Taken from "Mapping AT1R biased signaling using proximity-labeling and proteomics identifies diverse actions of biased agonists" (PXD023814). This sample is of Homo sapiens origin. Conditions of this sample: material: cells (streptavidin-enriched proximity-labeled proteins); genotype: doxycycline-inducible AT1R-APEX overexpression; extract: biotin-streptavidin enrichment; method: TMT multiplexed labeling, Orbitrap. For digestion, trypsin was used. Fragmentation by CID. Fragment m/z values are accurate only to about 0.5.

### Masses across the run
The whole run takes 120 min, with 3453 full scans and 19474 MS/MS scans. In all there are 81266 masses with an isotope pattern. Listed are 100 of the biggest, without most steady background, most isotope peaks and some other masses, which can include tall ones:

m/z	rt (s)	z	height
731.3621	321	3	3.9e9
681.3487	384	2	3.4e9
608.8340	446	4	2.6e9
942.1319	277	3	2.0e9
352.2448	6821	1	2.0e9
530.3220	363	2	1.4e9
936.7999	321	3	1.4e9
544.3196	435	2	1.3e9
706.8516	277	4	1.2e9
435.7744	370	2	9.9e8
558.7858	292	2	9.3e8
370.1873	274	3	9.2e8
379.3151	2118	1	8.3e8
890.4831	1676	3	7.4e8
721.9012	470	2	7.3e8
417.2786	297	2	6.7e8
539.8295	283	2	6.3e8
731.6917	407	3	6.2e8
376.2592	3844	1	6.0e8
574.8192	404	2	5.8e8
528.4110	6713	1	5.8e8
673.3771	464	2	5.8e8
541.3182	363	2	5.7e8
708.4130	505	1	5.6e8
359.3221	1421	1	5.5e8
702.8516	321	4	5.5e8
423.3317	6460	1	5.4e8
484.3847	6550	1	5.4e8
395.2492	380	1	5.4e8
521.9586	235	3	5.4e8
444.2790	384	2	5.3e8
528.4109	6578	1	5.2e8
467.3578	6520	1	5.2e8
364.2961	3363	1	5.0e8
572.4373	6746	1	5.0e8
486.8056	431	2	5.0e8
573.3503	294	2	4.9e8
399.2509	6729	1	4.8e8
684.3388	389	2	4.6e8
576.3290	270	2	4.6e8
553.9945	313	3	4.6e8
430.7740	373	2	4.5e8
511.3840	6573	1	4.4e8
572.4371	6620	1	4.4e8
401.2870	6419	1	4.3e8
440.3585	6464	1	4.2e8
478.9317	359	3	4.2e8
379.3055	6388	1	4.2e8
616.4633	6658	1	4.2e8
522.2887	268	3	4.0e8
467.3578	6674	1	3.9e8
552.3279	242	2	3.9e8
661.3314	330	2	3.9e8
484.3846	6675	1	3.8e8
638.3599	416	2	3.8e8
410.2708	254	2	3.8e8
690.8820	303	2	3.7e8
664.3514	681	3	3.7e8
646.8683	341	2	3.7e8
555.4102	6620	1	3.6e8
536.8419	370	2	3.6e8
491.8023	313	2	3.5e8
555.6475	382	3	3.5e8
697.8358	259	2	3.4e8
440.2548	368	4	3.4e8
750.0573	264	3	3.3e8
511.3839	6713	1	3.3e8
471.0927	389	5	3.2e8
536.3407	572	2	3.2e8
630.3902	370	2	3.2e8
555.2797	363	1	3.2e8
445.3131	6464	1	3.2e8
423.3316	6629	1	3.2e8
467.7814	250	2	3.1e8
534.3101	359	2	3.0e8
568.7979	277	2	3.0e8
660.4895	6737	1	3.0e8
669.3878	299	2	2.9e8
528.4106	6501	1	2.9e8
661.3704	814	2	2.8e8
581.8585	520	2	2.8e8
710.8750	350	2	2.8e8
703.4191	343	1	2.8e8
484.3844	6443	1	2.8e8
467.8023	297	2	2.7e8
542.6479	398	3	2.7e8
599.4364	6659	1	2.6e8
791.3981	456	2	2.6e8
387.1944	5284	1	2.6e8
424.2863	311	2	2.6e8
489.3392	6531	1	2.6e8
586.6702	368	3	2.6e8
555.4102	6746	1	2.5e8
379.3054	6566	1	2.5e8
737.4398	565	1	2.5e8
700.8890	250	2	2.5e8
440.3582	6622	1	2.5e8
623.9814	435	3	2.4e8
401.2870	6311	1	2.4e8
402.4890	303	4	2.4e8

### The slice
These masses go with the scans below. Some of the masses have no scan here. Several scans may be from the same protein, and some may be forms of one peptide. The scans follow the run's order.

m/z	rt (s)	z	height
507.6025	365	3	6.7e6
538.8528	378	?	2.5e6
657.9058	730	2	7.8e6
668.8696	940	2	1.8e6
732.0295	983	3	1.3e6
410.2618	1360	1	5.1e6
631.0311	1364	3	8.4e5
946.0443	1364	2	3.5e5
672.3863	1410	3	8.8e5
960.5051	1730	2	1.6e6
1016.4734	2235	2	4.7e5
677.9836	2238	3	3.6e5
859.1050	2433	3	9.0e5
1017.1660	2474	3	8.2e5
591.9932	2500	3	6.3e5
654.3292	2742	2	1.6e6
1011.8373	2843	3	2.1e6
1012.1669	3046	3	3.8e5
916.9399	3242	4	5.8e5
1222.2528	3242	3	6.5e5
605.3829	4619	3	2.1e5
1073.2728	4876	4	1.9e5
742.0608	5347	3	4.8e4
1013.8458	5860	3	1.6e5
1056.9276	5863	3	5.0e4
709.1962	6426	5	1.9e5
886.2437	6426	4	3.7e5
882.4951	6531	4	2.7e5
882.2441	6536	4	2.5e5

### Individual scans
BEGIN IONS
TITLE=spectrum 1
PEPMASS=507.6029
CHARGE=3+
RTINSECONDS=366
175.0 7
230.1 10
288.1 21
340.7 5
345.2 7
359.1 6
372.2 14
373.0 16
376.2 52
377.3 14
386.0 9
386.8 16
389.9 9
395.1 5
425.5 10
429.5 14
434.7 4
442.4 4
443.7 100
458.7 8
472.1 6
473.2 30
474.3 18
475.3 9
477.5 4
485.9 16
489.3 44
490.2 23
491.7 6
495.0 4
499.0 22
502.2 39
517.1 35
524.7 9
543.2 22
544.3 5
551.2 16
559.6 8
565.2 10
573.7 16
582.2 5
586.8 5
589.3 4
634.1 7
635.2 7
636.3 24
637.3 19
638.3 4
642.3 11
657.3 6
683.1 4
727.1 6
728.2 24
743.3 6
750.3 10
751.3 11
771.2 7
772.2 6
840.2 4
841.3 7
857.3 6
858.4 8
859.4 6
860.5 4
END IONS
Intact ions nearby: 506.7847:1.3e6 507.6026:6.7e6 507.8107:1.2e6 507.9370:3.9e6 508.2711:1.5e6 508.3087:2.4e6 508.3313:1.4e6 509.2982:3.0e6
Annotated peaks: 376.2 (y(1)+), 489.3 (y(2)+), 636.3 (y(3)+), 750.3 (y(4)+), 524.7 (y(6)++), 345.2 (b(1)+), 634.1 (b(3)+), 771.2 (b(4)+), 386.0 (b(4)++), 443.7 (b(5)++), 517.1 (b(6)++), 573.7 (b(7)++), 377.3 (y(1)+ M+1)
Proposed sequence: [TMT6plex]-DEC[Carbamidomethyl]HNFIK[TMT6plex]
Confidence in the match: 99%
Alternatives: nothing close

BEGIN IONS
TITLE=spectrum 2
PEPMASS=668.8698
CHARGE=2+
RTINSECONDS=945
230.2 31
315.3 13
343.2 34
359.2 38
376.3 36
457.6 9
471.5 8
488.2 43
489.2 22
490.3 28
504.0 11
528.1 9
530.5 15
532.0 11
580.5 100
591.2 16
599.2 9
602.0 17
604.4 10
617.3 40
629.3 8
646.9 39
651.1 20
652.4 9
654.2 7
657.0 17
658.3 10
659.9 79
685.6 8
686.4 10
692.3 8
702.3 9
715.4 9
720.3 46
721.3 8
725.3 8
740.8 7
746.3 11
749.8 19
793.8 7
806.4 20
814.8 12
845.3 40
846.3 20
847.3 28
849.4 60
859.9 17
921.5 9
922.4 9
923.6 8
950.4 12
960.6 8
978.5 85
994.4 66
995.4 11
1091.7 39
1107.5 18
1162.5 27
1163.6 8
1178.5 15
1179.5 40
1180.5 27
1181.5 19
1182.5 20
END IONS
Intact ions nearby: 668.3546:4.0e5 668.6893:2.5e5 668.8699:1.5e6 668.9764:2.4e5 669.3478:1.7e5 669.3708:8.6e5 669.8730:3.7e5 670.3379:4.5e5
Annotated peaks: 359.2 (y(3)+), 488.2 (y(4)+), 617.3 (y(5)+), 746.3 (y(6)+), 847.3 (y(7)+), 994.4 (y(8)+), 343.2 (b(1)+), 490.3 (b(2)+), 591.2 (b(3)+), 720.3 (b(4)+), 849.4 (b(5)+), 978.5 (b(6)+), 1091.7 (b(7)+), 1162.5 (b(8)+), 599.2 (y(5)-H2O+), 702.3 (b(4)-H2O+), 960.6 (b(6)-H2O+), 315.3 (a(1)+), 692.3 (a(4)+), 950.4 (a(6)+), 659.9 (prec-H2O++), 721.3 (b(4)+ M+1), 995.4 (y(8)+ M+1), 1163.6 (b(8)+ M+1)
Proposed sequence: [TMT6plex]-LFTEEELAR
Confidence in the match: 99%
Alternatives: nothing close

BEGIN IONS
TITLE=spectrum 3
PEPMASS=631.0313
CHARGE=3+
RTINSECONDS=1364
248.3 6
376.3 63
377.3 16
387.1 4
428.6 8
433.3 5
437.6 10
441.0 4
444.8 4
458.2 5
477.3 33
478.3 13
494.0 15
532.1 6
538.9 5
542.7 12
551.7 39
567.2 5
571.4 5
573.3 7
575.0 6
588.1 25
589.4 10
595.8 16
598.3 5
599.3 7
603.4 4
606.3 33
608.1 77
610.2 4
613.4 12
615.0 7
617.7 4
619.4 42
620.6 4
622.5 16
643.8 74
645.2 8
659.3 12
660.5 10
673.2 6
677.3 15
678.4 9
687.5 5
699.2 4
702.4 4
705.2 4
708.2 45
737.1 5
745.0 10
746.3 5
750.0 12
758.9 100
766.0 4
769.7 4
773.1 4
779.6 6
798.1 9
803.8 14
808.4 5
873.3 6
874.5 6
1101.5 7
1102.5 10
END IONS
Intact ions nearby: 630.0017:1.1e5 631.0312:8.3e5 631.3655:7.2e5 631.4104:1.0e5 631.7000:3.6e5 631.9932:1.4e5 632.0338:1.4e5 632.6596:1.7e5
Annotated peaks: 376.3 (y(1)+), 477.3 (y(2)+), 606.3 (y(3)+), 677.3 (y(4)+), 573.3 (b(3)+), 873.3 (b(6)+), 437.6 (b(6)++), 494.0 (b(7)++), 1101.5 (b(8)+), 551.7 (b(8)++), 608.1 (b(9)++), 643.8 (b(10)++), 708.2 (b(11)++), 758.9 (b(12)++), 589.4 (y(3)-NH3+), 659.3 (y(4)-H2O+), 377.3 (y(1)+ M+1), 478.3 (y(2)+ M+1)
Proposed sequence: [TMT6plex]-ETLATQLDLAETK[TMT6plex]
Confidence in the match: 99%
Alternatives: nothing close

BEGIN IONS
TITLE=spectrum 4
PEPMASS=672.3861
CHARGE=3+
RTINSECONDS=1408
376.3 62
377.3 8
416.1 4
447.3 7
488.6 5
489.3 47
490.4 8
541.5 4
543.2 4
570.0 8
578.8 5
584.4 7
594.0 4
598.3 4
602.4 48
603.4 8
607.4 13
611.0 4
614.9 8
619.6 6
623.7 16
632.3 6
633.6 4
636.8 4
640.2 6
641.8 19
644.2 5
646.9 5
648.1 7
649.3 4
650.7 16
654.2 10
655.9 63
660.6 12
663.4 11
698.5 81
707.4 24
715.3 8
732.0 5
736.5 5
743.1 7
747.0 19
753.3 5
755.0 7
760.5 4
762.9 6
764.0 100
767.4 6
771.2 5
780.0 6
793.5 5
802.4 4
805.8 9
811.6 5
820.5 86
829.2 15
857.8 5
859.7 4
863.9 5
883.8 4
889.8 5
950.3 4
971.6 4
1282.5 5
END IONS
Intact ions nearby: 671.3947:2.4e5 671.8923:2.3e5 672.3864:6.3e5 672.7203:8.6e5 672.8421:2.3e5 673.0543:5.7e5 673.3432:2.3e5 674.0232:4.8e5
Annotated peaks: 376.3 (y(1)+), 489.3 (y(2)+), 602.4 (y(3)+), 802.4 (y(5)+), 859.7 (y(6)+), 594.0 (y(9)++), 829.2 (b(6)+), 578.8 (b(9)++), 607.4 (b(10)++), 650.7 (b(11)++), 707.4 (b(12)++), 764.0 (b(13)++), 820.5 (b(14)++), 570.0 (b(9)-H2O++), 641.8 (b(11)-H2O++), 698.5 (b(12)-H2O++ or y(4)-NH3+), 377.3 (y(1)+ M+1), 490.4 (y(2)+ M+1), 603.4 (y(3)+ M+1)
Proposed sequence: [TMT6plex]-GIDANEPTEGSILLK[TMT6plex]
Confidence in the match: 99%
Alternatives: nothing close

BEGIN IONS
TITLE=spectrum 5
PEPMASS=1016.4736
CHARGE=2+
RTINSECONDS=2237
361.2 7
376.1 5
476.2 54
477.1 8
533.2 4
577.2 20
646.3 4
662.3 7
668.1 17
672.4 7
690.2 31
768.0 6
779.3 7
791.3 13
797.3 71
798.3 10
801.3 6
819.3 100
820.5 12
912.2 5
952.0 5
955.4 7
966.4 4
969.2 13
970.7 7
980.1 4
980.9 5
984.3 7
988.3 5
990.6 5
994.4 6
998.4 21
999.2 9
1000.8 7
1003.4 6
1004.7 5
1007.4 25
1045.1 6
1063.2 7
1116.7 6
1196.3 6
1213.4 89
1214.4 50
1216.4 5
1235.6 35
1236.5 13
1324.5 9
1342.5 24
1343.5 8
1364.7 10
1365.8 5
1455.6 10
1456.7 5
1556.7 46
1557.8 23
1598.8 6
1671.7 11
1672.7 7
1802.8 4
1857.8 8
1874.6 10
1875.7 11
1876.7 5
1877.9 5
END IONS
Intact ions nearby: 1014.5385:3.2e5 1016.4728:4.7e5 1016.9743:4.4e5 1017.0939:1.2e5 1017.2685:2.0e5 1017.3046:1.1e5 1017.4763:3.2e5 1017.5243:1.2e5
Annotated peaks: 668.1 (y(6)+), 797.3 (y(7)+), 912.2 (y(8)+), 969.2 (y(9)+), 1213.4 (y(11)+), 1342.5 (y(12)+), 1455.6 (y(13)+), 1556.7 (y(14)+), 1671.7 (y(15)+), 361.2 (b(1)+), 476.2 (b(2)+), 577.2 (b(3)+), 690.2 (b(4)+), 819.3 (b(5)+), 1235.6 (b(9)+), 1364.7 (b(10)+), 1598.8 (b(12)+), 1857.8 (b(15)+), 779.3 (y(7)-H2O+), 1196.3 (y(11)-NH3+), 1324.5 (y(12)-H2O+), 672.4 (b(4)-H2O+), 801.3 (b(5)-H2O+), 662.3 (a(4)+), 791.3 (a(5)+), 1007.4 (prec-H2O++), 477.1 (b(2)+ M+1), 798.3 (y(7)+ M+1), 820.5 (b(5)+ M+1), 1214.4 (y(11)+ M+1), 1236.5 (b(9)+ M+1), 1343.5 (y(12)+ M+1), 1365.8 (b(10)+ M+1), 1456.7 (y(13)+ M+1), 1557.8 (y(14)+ M+1), 1672.7 (y(15)+ M+1)
Proposed sequence: [TMT6plex]-MDTLEPFGDEFSGMAR
Confidence in the match: 99%
Alternatives: nothing close

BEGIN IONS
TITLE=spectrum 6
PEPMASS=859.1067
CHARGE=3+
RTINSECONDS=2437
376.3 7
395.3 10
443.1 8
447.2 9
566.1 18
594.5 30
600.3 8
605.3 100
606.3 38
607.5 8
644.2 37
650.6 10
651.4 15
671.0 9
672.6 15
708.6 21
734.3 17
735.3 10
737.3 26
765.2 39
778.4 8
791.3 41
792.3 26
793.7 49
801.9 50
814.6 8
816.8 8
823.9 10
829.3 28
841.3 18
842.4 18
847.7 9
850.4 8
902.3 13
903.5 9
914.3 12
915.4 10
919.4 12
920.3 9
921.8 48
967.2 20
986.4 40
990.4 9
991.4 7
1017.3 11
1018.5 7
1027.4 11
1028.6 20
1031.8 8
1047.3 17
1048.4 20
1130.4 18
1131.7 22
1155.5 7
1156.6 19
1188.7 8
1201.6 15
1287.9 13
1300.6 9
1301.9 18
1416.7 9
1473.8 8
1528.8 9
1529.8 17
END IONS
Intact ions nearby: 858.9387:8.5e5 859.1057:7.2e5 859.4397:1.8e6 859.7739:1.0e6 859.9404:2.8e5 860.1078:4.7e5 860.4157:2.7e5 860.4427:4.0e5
Annotated peaks: 395.3 (y(3)+), 605.3 (y(5)+), 734.3 (y(6)+), 791.3 (y(7)+), 919.4 (y(8)+), 990.4 (y(9)+), 1047.3 (y(10)+), 902.3 (b(6)+), 1017.3 (b(7)+), 1130.4 (b(8)+), 594.5 (b(9)++), 1300.6 (b(10)+), 708.6 (b(11)++), 1528.8 (b(12)+), 765.2 (b(12)++), 793.7 (b(13)++), 921.8 (b(16)++), 986.4 (b(17)++), 606.3 (y(5)+ M+1), 735.3 (y(6)+ M+1), 792.3 (y(7)+ M+1), 903.5 (b(6)+ M+1), 991.4 (y(9)+ M+1), 1018.5 (b(7)+ M+1)
Proposed sequence: [TMT6plex]-AWNETADLGLDIGAQGEPLGYR
Confidence in the match: 99%
Alternatives: nothing close

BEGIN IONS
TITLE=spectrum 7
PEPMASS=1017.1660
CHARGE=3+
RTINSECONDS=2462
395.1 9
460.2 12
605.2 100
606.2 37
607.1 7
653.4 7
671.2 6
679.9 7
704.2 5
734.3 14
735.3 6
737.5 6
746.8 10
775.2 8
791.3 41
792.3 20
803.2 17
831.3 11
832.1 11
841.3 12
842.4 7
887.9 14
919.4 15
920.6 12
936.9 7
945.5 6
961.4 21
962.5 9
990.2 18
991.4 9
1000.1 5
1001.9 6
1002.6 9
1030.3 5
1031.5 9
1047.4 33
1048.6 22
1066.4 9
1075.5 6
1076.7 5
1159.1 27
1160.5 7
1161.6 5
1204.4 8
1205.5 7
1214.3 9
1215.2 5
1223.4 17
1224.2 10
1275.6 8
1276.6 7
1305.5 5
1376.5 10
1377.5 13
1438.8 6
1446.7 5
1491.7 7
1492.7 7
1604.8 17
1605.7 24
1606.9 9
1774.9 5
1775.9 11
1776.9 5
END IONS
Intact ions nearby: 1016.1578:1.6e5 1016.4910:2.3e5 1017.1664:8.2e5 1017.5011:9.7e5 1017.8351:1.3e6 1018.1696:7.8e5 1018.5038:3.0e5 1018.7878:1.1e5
Relative to scan 6, this peptide measures about 474.18 Da heavier. The peaks in common include scan 6's y(3)+, y(5)+, y(6)+, y(7)+, y(8)+ and y(10)+. Shifted by that mass, divided by the ion's charge: that scan's b(6)+ to 1376.5 (b(10)+ here), b(7)+ to 1491.7 (b(11)+ here), b(8)+ to 1604.8 (b(12)+ here), b(9)++ to 831.3 (b(13)++ here), b(10)+ to 1774.9 (b(14)+ here).
Annotated peaks: 395.1 (y(3)+), 605.2 (y(5)+), 734.3 (y(6)+), 791.3 (y(7)+), 919.4 (y(8)+), 1047.4 (y(10)+), 1160.5 (y(11)+), 1275.6 (y(12)+), 460.2 (b(2)+), 704.2 (b(4)+), 775.2 (b(5)+), 961.4 (b(6)+), 1075.5 (b(7)+), 1204.4 (b(8)+), 1305.5 (b(9)+), 1376.5 (b(10)+), 1491.7 (b(11)+), 1604.8 (b(12)+), 831.3 (b(13)++), 1774.9 (b(14)+), 887.9 (b(14)++), 945.5 (b(15)++), 1001.9 (b(16)++), 1066.4 (b(18)++), 1223.4 (b(21)++), 606.2 (y(5)+ M+1), 735.3 (y(6)+ M+1), 792.3 (y(7)+ M+1), 962.5 (b(6)+ M+1), 1161.6 (y(11)+ M+1), 1205.5 (b(8)+ M+1), 1276.6 (y(12)+ M+1), 1492.7 (b(11)+ M+1)
Proposed sequence: [TMT6plex]-TEPM[Oxidation]AWNETADLGLDIGAQGEPLGYR
Confidence in the match: 99%
Alternatives: nothing close

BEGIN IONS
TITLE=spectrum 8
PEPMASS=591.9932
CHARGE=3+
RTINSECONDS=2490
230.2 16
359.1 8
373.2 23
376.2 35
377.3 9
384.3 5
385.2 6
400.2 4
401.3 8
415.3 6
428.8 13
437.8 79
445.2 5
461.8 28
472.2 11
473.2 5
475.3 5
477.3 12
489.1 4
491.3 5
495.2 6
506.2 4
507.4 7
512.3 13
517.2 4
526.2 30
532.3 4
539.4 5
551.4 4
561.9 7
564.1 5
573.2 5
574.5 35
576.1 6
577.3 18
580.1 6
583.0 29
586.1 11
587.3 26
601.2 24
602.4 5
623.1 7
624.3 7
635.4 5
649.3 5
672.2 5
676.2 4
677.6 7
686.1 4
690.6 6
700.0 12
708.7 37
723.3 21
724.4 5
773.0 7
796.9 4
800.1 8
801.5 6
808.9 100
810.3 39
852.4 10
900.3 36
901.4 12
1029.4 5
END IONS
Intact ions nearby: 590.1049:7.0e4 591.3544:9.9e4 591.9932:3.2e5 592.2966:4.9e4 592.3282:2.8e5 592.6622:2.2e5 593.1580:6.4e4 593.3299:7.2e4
Annotated peaks: 376.2 (y(1)+), 477.3 (y(2)+), 624.3 (y(3)+), 723.3 (y(4)+), 437.8 (y(5)++), 495.2 (y(6)++), 587.3 (y(8)++), 708.7 (y(10)++), 359.1 (b(1)+), 472.2 (b(2)+), 601.2 (b(3)+), 672.2 (b(4)+), 900.3 (b(6)+), 526.2 (b(7)++), 649.3 (b(9)++), 428.8 (y(5)-H2O++), 573.2 (a(3)+), 700.0 (b(10)++ or y(10)-NH3++), 586.1 (prec-H2O+++), 377.3 (y(1)+ M+1), 473.2 (b(2)+ M+1), 602.4 (b(3)+ M+1), 724.4 (y(4)+ M+1), 901.4 (b(6)+ M+1)
Proposed sequence: [TMT6plex]-ELEALDEVFTK[TMT6plex] with a sodium ion in place of a proton (+21.982 Da); the site is not settled
Confidence in the match: 90%
Alternatives: nothing close

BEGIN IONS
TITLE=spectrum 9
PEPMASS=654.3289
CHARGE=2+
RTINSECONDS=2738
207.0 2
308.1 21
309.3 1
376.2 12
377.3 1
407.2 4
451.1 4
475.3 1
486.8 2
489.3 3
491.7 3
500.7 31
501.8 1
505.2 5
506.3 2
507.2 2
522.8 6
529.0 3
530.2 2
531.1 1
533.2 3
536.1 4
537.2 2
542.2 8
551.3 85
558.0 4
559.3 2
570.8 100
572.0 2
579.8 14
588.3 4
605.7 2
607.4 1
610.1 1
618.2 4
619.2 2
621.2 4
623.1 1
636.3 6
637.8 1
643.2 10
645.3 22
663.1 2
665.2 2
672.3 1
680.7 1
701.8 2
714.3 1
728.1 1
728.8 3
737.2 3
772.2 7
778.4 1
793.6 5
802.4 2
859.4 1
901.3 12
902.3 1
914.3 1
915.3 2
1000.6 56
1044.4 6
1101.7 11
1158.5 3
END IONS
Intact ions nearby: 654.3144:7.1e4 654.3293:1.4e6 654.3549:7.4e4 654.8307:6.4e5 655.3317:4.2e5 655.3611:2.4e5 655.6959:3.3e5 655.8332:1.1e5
Annotated peaks: 207.0 (y(2)+), 308.1 (y(3)+), 407.2 (y(4)+), 536.1 (y(5)+), 665.2 (y(6)+), 530.2 (b(2)+), 643.2 (b(3)+), 772.2 (b(4)+), 901.3 (b(5)+), 1000.6 (b(6)+), 1101.7 (b(7)+), 1158.5 (b(8)+), 645.3 (prec-H2O++), 531.1 (b(2)+ M+1), 902.3 (b(5)+ M+1)
Proposed sequence: [TMT6plex]-NWIEEVTGM
Confidence in the match: 99%
Alternatives: nothing close

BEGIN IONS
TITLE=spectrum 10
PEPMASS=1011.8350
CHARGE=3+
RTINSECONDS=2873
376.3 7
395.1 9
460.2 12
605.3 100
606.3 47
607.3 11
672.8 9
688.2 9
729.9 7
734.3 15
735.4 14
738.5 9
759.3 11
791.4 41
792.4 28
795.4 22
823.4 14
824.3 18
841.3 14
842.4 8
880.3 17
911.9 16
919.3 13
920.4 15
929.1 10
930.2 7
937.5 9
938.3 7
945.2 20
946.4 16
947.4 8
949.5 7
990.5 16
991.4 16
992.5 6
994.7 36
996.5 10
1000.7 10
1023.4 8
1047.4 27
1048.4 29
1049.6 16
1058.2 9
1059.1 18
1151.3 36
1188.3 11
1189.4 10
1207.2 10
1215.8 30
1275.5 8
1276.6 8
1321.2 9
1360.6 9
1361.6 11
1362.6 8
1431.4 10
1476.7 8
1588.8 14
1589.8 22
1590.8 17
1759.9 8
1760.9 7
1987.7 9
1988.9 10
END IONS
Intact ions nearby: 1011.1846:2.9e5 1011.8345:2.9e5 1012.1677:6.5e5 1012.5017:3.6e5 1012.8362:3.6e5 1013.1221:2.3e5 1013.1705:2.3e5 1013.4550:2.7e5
Relative to scan 7, this peptide measures about 15.99 Da lighter. Recurring here: scan 7's b(2)+, y(3)+, y(5)+, y(6)+, y(7)+, y(8)+, y(10)+ and y(12)+. Shifted by that mass, divided by the ion's charge: scan 7's b(4)+ to 688.2, b(5)+ to 759.3, b(10)+ to 1360.6, b(12)+ to 1588.8, b(13)++ to 823.4.
Annotated peaks: 395.1 (y(3)+), 605.3 (y(5)+), 734.3 (y(6)+), 791.4 (y(7)+), 919.3 (y(8)+), 990.5 (y(9)+), 1047.4 (y(10)+), 1275.5 (y(12)+), 460.2 (b(2)+), 688.2 (b(4)+), 759.3 (b(5)+), 1360.6 (b(10)+), 1588.8 (b(12)+), 823.4 (b(13)++), 880.3 (b(14)++), 937.5 (b(15)++), 1058.2 (b(18)++), 606.3 (y(5)+ M+1)
Proposed sequence: [TMT6plex]-TEPMAWNETADLGLDIGAQGEPLGYR
Confidence in the match: 99%
Alternatives: nothing close

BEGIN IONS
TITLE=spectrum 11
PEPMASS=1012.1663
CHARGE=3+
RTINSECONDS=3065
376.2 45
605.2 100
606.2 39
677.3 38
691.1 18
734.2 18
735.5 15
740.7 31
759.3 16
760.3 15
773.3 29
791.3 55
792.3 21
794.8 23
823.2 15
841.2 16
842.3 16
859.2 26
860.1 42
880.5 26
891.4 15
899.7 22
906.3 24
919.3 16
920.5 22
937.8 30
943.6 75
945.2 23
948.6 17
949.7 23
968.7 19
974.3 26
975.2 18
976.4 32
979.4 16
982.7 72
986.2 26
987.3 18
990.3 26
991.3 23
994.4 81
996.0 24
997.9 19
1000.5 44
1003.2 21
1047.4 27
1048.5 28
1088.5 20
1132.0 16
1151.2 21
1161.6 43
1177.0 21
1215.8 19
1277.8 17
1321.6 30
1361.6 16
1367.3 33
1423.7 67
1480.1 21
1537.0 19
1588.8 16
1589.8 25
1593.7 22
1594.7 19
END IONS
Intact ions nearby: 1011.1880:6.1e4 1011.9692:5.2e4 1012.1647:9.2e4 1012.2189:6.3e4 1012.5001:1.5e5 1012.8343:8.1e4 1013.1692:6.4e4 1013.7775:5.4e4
Annotated peaks: 605.2 (y(5)+), 734.2 (y(6)+), 791.3 (y(7)+), 920.5 (y(8)+), 1048.5 (y(10)+), 1161.6 (y(11)+), 759.3 (b(5)+), 1588.8 (b(12)+), 937.8 (b(15)++), 994.4 (b(16)++), 1151.2 (b(20)++), 1215.8 (b(21)++), 773.3 (y(7)-H2O+), 606.2 (y(5)+ M+1), 792.3 (y(7)+ M+1)
Proposed sequence: [TMT6plex]-TEPMAWNETADLGLDIGAQ[Deamidated]GEPLGYR
Confidence in the match: 35%
Alternatives: [TMT6plex]-TEPMAWNETADLGLDIGAQGEPLGYR at M+1 - 25%; [TMT6plex]-TEPMAWN[Deamidated]ETADLGLDIGAQGEPLGYR - 15%; another sequence or form - 25%

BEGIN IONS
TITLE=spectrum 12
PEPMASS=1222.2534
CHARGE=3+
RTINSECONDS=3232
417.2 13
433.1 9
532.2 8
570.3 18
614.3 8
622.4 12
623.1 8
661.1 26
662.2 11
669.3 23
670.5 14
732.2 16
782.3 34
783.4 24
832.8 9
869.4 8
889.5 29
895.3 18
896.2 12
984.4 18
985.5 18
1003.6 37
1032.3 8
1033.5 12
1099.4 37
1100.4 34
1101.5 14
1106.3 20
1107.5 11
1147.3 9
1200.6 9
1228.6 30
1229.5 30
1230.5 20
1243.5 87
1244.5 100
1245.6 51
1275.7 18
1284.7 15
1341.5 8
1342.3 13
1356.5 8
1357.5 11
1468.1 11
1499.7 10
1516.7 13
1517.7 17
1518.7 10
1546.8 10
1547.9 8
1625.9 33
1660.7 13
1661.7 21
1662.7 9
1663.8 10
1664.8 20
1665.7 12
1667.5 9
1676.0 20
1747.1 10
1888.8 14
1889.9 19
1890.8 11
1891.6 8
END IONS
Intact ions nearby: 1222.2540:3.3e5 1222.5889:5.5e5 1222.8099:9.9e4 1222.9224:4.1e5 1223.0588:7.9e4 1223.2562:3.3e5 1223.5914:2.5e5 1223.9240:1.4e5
Annotated peaks: 417.2 (y(3)+), 532.2 (y(4)+), 661.1 (y(5)+), 732.2 (y(6)+), 895.3 (y(7)+), 1032.3 (y(8)+), 1243.5 (y(10)+), 622.4 (y(10)++), 1356.5 (y(11)+), 1516.7 (y(12)+), 1341.5 (y(22)++), 1625.9 (y(28)++), 570.3 (b(4)+), 669.3 (b(5)+), 782.3 (b(6)+), 869.4 (b(7)+), 984.4 (b(8)+), 1099.4 (b(9)+), 1228.6 (b(10)+), 1660.7 (b(14)+), 1888.8 (b(16)+), 1200.6 (a(10)+), 1517.7 (a(13)+), 662.2 (y(5)+ M+1), 896.2 (y(7)+ M+1), 1889.9 (b(16)+ M+1)
Proposed sequence: [TMT6plex]-SPGVVISDDEPGYDLDLFC[Carbamidomethyl]IPNHYAEDLER
Confidence in the match: 99%
Alternatives: nothing close

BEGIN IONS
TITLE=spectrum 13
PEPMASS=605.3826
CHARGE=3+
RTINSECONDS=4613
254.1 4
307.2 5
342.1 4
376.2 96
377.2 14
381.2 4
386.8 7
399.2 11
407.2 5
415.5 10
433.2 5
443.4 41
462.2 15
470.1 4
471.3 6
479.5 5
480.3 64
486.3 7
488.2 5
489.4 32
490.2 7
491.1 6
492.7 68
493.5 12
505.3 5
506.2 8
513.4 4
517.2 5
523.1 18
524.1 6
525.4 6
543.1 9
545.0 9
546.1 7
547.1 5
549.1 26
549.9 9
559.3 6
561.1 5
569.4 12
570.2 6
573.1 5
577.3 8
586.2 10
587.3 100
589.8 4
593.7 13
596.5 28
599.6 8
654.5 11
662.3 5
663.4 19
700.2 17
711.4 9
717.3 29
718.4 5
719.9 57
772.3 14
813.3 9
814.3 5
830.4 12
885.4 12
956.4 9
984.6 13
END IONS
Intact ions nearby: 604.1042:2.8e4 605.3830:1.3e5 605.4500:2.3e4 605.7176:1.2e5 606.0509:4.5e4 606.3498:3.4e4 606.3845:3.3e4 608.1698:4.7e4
Annotated peaks: 376.2 (y(1)+), 489.4 (y(2)+), 717.3 (y(4)+), 830.4 (y(5)+), 772.3 (b(5)+), 885.4 (b(6)+), 443.4 (b(6)++), 984.6 (b(7)+), 492.7 (b(7)++), 549.1 (b(8)++), 663.4 (b(10)++), 719.9 (b(11)++), 471.3 (y(2)-H2O+), 654.5 (b(10)-H2O++), 517.2 (a(3)+), 586.2 (y(8)++ or y(3)-NH3+), 599.6 (prec-H2O+++), 377.2 (y(1)+ M+1), 490.2 (y(2)+ M+1), 718.4 (y(4)+ M+1)
Proposed sequence: [TMT6plex]-LAMVQLVLNNLK[TMT6plex]
Confidence in the match: 99%
Alternatives: nothing close

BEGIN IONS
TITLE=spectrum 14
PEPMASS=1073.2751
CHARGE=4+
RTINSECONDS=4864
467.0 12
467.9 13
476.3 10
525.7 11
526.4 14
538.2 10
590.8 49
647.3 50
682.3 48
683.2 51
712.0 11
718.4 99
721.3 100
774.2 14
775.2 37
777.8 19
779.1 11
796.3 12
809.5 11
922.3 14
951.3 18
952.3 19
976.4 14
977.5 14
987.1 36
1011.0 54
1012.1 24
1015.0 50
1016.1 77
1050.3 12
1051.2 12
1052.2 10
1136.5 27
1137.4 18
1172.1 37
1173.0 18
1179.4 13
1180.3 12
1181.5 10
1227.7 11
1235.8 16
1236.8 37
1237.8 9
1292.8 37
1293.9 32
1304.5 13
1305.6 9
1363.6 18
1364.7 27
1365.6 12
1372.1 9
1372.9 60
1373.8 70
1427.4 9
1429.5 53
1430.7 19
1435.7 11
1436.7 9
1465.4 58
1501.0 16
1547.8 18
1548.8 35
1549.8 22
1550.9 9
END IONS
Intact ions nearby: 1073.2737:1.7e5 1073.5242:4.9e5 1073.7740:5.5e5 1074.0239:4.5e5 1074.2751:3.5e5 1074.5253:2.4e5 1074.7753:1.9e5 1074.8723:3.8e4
Annotated peaks: 538.2 (y(4)+), 976.4 (y(8)+), 1015.0 (y(17)++), 1235.8 (y(21)++), 1372.1 (y(23)++), 951.3 (b(6)+), 1050.3 (b(7)+), 1179.4 (b(8)+), 1547.8 (b(12)+), 1304.5 (b(21)++), 1465.4 (b(24)-H2O++), 1180.3 (b(8)+ M+1)
Proposed sequence: [TMT6plex]-C[Carbamidomethyl]PYETAVELAALC[Carbamidomethyl]LQAELGEC[Carbamidomethyl]ELPEHTPELVSEFR
Confidence in the match: 90%
Alternatives: nothing close

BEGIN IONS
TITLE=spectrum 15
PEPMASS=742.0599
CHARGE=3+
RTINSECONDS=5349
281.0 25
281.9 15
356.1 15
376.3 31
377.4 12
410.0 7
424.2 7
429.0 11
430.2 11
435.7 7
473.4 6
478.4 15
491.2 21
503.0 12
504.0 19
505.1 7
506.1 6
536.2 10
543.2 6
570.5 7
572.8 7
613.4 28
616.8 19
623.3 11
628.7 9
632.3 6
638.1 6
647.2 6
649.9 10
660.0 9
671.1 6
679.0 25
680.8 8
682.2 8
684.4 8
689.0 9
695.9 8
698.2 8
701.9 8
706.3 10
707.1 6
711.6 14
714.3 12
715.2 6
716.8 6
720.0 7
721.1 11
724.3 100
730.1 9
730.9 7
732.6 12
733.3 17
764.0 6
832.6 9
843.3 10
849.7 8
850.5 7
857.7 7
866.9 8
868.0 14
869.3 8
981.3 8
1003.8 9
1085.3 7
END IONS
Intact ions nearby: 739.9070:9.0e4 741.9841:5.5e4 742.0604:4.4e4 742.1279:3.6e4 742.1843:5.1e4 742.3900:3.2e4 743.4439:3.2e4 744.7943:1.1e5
Annotated peaks: 376.3 (y(1)+), 491.2 (y(2)+), 638.1 (y(3)+), 981.3 (y(6)+), 570.5 (y(8)++), 730.1 (b(4)+), 843.3 (b(5)+), 1085.3 (b(7)+), 543.2 (b(7)++), 679.0 (b(10)++), 613.4 (b(9)-H2O++)
Proposed sequence: [TMT6plex]-ELEELLESALDDFDK[TMT6plex]
Confidence in the match: 90%
Alternatives: nothing close

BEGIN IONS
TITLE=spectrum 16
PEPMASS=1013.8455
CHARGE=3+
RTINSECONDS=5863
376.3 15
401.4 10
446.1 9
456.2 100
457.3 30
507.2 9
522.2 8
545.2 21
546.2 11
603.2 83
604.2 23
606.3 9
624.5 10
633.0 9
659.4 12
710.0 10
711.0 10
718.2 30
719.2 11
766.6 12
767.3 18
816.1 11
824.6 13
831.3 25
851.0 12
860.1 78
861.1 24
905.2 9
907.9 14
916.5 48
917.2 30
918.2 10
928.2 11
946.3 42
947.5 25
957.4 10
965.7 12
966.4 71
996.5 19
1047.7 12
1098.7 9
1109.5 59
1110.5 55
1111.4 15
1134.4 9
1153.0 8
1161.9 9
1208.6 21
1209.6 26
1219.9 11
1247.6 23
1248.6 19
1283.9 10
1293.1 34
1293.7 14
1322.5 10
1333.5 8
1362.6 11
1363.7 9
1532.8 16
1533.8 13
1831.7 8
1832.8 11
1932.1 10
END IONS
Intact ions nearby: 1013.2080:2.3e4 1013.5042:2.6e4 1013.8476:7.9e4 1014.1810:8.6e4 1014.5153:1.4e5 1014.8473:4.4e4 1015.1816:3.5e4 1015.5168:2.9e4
Annotated peaks: 456.2 (y(4)+), 603.2 (y(5)+), 718.2 (y(6)+), 831.3 (y(7)+), 946.3 (y(8)+), 1109.5 (y(9)+), 1208.6 (y(10)+), 446.1 (b(2)+), 545.2 (b(3)+), 659.4 (b(4)+), 1134.4 (b(8)+), 1247.6 (b(9)+), 1362.6 (b(10)+), 1532.8 (b(12)+), 767.3 (b(12)++), 824.6 (b(13)++), 860.1 (b(14)++), 1831.7 (b(15)+), 916.5 (b(15)++), 966.4 (b(16)++), 1047.7 (b(17)++), 1161.9 (b(19)++), 1293.1 (b(21)++), 851.0 (b(14)-H2O++), 457.3 (y(4)+ M+1), 604.2 (y(5)+ M+1), 719.2 (y(6)+ M+1), 947.5 (y(8)+ M+1), 1248.6 (b(9)+ M+1), 1363.7 (b(10)+ M+1), 1533.8 (b(12)+ M+1), 1832.8 (b(15)+ M+1)
Proposed sequence: [TMT6plex]-SEVNSDC[Carbamidomethyl]LLDGLDALVYDLDFPALR
Confidence in the match: 99%
Alternatives: nothing close

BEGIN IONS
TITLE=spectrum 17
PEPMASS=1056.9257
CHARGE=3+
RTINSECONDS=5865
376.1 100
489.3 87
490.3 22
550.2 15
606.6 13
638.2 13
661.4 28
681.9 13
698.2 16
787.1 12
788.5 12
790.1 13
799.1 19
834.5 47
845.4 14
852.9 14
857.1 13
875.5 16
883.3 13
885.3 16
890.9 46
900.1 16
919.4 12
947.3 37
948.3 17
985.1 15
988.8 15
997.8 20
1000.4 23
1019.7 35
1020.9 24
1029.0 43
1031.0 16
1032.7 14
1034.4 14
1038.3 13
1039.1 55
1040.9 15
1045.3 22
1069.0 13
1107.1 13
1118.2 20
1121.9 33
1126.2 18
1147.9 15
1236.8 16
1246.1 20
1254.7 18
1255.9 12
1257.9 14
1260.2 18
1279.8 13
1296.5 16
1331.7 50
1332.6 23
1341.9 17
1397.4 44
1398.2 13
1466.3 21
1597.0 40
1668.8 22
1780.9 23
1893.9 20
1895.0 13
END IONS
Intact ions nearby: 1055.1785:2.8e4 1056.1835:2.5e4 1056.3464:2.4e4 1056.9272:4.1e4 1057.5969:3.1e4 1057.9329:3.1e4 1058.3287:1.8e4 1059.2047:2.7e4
Annotated peaks: 376.1 (y(1)+), 489.3 (y(2)+), 661.4 (y(4)+), 919.4 (y(6)+), 638.2 (y(9)++), 787.1 (y(12)++), 1597.0 (b(13)+), 799.1 (b(13)++), 834.5 (b(14)++), 1780.9 (b(15)+), 890.9 (b(15)++), 1893.9 (b(16)+), 947.3 (b(16)++), 1254.7 (b(21)++), 1397.4 (b(24)++), 790.1 (b(13)-H2O++), 1331.7 (b(23)-H2O++), 490.3 (y(2)+ M+1), 1895.0 (b(16)+ M+1)
Proposed sequence: [TMT6plex]-AQLGLELEELEAAALLVQEEETALK[TMT6plex]
Confidence in the match: 90%
Alternatives: nothing close

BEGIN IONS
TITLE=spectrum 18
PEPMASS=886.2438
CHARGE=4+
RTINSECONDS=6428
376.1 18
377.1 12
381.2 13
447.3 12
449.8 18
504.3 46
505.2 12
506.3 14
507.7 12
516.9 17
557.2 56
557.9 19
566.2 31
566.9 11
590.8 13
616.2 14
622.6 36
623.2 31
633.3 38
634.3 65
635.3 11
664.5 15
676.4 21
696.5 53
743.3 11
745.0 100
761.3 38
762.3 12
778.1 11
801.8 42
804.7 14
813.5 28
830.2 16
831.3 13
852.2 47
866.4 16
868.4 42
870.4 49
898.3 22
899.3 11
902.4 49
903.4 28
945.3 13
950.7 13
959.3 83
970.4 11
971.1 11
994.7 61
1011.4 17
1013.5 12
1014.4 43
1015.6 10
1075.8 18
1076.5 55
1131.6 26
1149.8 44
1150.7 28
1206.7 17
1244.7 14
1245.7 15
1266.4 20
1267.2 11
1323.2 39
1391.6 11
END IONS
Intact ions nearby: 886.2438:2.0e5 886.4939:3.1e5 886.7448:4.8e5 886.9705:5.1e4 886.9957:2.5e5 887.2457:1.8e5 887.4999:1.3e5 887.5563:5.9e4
Annotated peaks: 376.1 (y(1)+), 447.3 (y(2)+), 504.3 (y(3)+), 633.3 (y(4)+), 761.3 (y(5)+), 381.2 (y(5)++), 898.3 (y(6)+), 449.8 (y(6)++), 1011.4 (y(7)+), 506.3 (y(7)++), 676.4 (y(10)++), 745.0 (y(11)++), 852.2 (y(13)++), 902.4 (y(14)++), 959.3 (y(15)++), 994.7 (y(16)++), 1076.5 (y(17)++), 1149.8 (y(18)++), 1206.7 (y(19)++), 634.3 (b(4)+), 516.9 (b(8)++), 1131.6 (b(9)+), 1244.7 (b(10)+), 870.4 (b(14)++), 971.1 (b(16)++), 1266.4 (b(21)++), 1323.2 (b(22)++), 1014.4 (b(8)-H2O+), 1391.6 (b(11)+ or b(23)++), 505.2 (y(3)+ M+1), 635.3 (b(4)+ M+1), 762.3 (y(5)+ M+1), 899.3 (y(6)+ M+1), 1015.6 (b(8)-H2O+ M+1)
Proposed sequence: [TMT6plex]-M[Oxidation]LGSPVDSVLFYAITTLHNLLLHQEGAK[TMT6plex]
Confidence in the match: 99%
Alternatives: nothing close

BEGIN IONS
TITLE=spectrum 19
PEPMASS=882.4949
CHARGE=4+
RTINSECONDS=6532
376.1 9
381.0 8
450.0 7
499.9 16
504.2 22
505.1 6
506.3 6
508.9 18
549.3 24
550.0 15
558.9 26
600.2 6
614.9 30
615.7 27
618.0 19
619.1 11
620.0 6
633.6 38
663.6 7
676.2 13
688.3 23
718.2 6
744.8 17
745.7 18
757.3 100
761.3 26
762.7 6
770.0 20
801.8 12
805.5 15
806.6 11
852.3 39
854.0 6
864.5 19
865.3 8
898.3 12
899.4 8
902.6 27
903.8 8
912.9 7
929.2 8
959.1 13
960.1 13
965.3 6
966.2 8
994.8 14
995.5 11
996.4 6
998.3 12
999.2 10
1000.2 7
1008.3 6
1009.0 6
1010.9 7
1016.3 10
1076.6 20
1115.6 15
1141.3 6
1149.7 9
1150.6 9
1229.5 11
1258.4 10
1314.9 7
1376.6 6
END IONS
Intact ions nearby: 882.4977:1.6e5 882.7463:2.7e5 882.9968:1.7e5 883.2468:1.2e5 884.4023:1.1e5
Annotated peaks: 376.1 (y(1)+), 504.2 (y(3)+), 633.6 (y(4)+), 761.3 (y(5)+), 381.0 (y(5)++), 898.3 (y(6)+), 744.8 (y(11)++), 852.3 (y(13)++), 902.6 (y(14)++), 959.1 (y(15)++), 994.8 (y(16)++), 663.6 (y(16)+++), 1149.7 (y(18)++), 1016.3 (b(8)+), 508.9 (b(8)++), 1115.6 (b(9)+), 805.5 (b(13)++), 1258.4 (b(21)++), 1314.9 (b(22)++), 965.3 (b(24)+++), 600.2 (b(4)-H2O+), 505.1 (y(3)+ M+1), 899.4 (y(6)+ M+1)
Proposed sequence: [TMT6plex]-MLGSPVDSVLFYAITTLHNLLLHQEGAK[TMT6plex] at M+1
Confidence in the match: 90%
Alternatives: nothing close

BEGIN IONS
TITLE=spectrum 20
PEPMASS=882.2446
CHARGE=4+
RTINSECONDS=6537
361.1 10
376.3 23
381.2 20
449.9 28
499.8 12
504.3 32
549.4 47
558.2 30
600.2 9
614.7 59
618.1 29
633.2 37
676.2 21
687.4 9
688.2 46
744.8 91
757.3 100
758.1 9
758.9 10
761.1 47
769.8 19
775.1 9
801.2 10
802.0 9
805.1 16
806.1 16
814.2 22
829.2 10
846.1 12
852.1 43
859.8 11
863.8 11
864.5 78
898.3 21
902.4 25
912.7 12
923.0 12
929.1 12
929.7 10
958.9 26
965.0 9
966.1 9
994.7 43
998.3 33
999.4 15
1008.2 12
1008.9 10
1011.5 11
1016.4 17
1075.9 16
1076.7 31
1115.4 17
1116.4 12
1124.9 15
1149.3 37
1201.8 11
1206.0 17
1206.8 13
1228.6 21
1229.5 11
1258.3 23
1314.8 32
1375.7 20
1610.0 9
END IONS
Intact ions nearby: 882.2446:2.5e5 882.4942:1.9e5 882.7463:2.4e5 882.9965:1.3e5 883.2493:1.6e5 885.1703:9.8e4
Against scan 18, this peptide measures about 16.00 Da lighter. Recurring here: scan 18's y(6)++, y(7)+, y(11)++, y(13)++, y(14)++, y(15)++, y(16)++ and y(18)++. Moved by the same mass, divided by the ion's charge: that scan's b(4)+ to 618.1, b(9)+ to 1115.4, b(10)+ to 1228.6, b(21)++ to 1258.3, b(22)++ to 1314.8.
Annotated peaks: 376.3 (y(1)+), 504.3 (y(3)+), 633.2 (y(4)+), 761.1 (y(5)+), 381.2 (y(5)++), 898.3 (y(6)+), 449.9 (y(6)++), 1011.5 (y(7)+), 744.8 (y(11)++), 852.1 (y(13)++), 902.4 (y(14)++), 958.9 (y(15)++), 994.7 (y(16)++), 1075.9 (y(17)++), 1149.3 (y(18)++), 1206.0 (y(19)++), 361.1 (b(1)+), 618.1 (b(4)+), 814.2 (b(6)+), 1016.4 (b(8)+), 1115.4 (b(9)+), 558.2 (b(9)++), 1228.6 (b(10)+), 614.7 (b(10)++), 1375.7 (b(11)+), 688.2 (b(11)++), 912.7 (b(15)++), 1201.8 (b(20)++), 1258.3 (b(21)++), 1314.8 (b(22)++), 1008.2 (b(25)+++), 600.2 (b(4)-H2O+), 998.3 (b(8)-H2O+), 999.4 (b(8)-H2O+ M+1), 1116.4 (b(9)+ M+1), 1229.5 (b(10)+ M+1)
Proposed sequence: [TMT6plex]-MLGSPVDSVLFYAITTLHNLLLHQEGAK[TMT6plex]
Confidence in the match: 99%
Alternatives: nothing close

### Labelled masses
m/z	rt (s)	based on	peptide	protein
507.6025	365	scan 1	[TMT6plex]-DEC[Carbamidomethyl]HNFIK[TMT6plex]	SEMA6A (or a close relative)
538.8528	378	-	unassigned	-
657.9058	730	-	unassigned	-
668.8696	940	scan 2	[TMT6plex]-LFTEEELAR	NENF
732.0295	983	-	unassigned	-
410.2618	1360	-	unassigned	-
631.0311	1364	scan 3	[TMT6plex]-ETLATQLDLAETK[TMT6plex]	ROCK1
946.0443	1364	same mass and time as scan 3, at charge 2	[TMT6plex]-ETLATQLDLAETK[TMT6plex]	ROCK1
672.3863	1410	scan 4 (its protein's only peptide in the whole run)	[TMT6plex]-GIDANEPTEGSILLK[TMT6plex]	SLC9B2 (rests on one peptide)
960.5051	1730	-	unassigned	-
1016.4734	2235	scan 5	[TMT6plex]-MDTLEPFGDEFSGMAR	SEMA6A
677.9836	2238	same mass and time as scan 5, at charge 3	[TMT6plex]-MDTLEPFGDEFSGMAR	SEMA6A
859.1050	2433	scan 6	[TMT6plex]-AWNETADLGLDIGAQGEPLGYR	CTNNB1
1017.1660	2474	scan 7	[TMT6plex]-TEPM[Oxidation]AWNETADLGLDIGAQGEPLGYR	CTNNB1
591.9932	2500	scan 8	[TMT6plex]-ELEALDEVFTK[TMT6plex] and a sodium ion in place of a proton (+21.982 Da), position not fixed by the fragments	NENF
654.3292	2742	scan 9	[TMT6plex]-NWIEEVTGM	CNN3
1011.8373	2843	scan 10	[TMT6plex]-TEPMAWNETADLGLDIGAQGEPLGYR	CTNNB1
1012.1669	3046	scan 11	[TMT6plex]-TEPMAWNETADLGLDIGAQ[Deamidated]GEPLGYR (only a guess)	CTNNB1, if the peptide is right
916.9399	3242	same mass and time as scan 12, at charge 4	[TMT6plex]-SPGVVISDDEPGYDLDLFC[Carbamidomethyl]IPNHYAEDLER	HPRT1
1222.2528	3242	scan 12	[TMT6plex]-SPGVVISDDEPGYDLDLFC[Carbamidomethyl]IPNHYAEDLER	HPRT1
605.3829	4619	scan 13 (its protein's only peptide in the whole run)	[TMT6plex]-LAMVQLVLNNLK[TMT6plex]	DMXL1 (rests on one peptide)
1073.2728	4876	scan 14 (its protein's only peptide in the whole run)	[TMT6plex]-C[Carbamidomethyl]PYETAVELAALC[Carbamidomethyl]LQAELGEC[Carbamidomethyl]ELPEHTPELVSEFR	EPB41L4B (rests on one peptide)
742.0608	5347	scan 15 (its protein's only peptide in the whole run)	[TMT6plex]-ELEELLESALDDFDK[TMT6plex]	PEX19 (rests on one peptide)
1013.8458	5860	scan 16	[TMT6plex]-SEVNSDC[Carbamidomethyl]LLDGLDALVYDLDFPALR	ROCK1
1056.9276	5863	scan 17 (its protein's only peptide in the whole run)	[TMT6plex]-AQLGLELEELEAAALLVQEEETALK[TMT6plex]	SHQ1 (rests on one peptide)
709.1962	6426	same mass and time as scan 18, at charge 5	[TMT6plex]-M[Oxidation]LGSPVDSVLFYAITTLHNLLLHQEGAK[TMT6plex]	CTNNB1
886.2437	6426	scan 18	[TMT6plex]-M[Oxidation]LGSPVDSVLFYAITTLHNLLLHQEGAK[TMT6plex]	CTNNB1
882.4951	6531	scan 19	[TMT6plex]-MLGSPVDSVLFYAITTLHNLLLHQEGAK[TMT6plex] at M+1	CTNNB1
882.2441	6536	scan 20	[TMT6plex]-MLGSPVDSVLFYAITTLHNLLLHQEGAK[TMT6plex]	CTNNB1

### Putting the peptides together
- Scans 1 and 5: 2 peptides of Semaphorin-6A (SEMA6A, Q9H2E6). These scans cover residues 115-122 and 149-164 of its 1030 residues. 1 of the peptides could also come from a close relative.
- Scans 2 and 8: 2 peptides of Neudesin (NENF, Q9UMX5). These scans cover residues 46-54 and 121-131 of its 172 residues.
- Scans 3 and 16: 2 peptides of Rho-associated protein kinase 1 (ROCK1, Q13464). These scans cover residues 23-47 and 886-898 of its 1354 residues.
- Scans 6, 7, 10, 18, 19 and 20: 3 peptides of Catenin beta-1 (CTNNB1, P35222). These scans cover residues 243-270 and 685-710 of its 781 residues. Scan 11 may belong here too.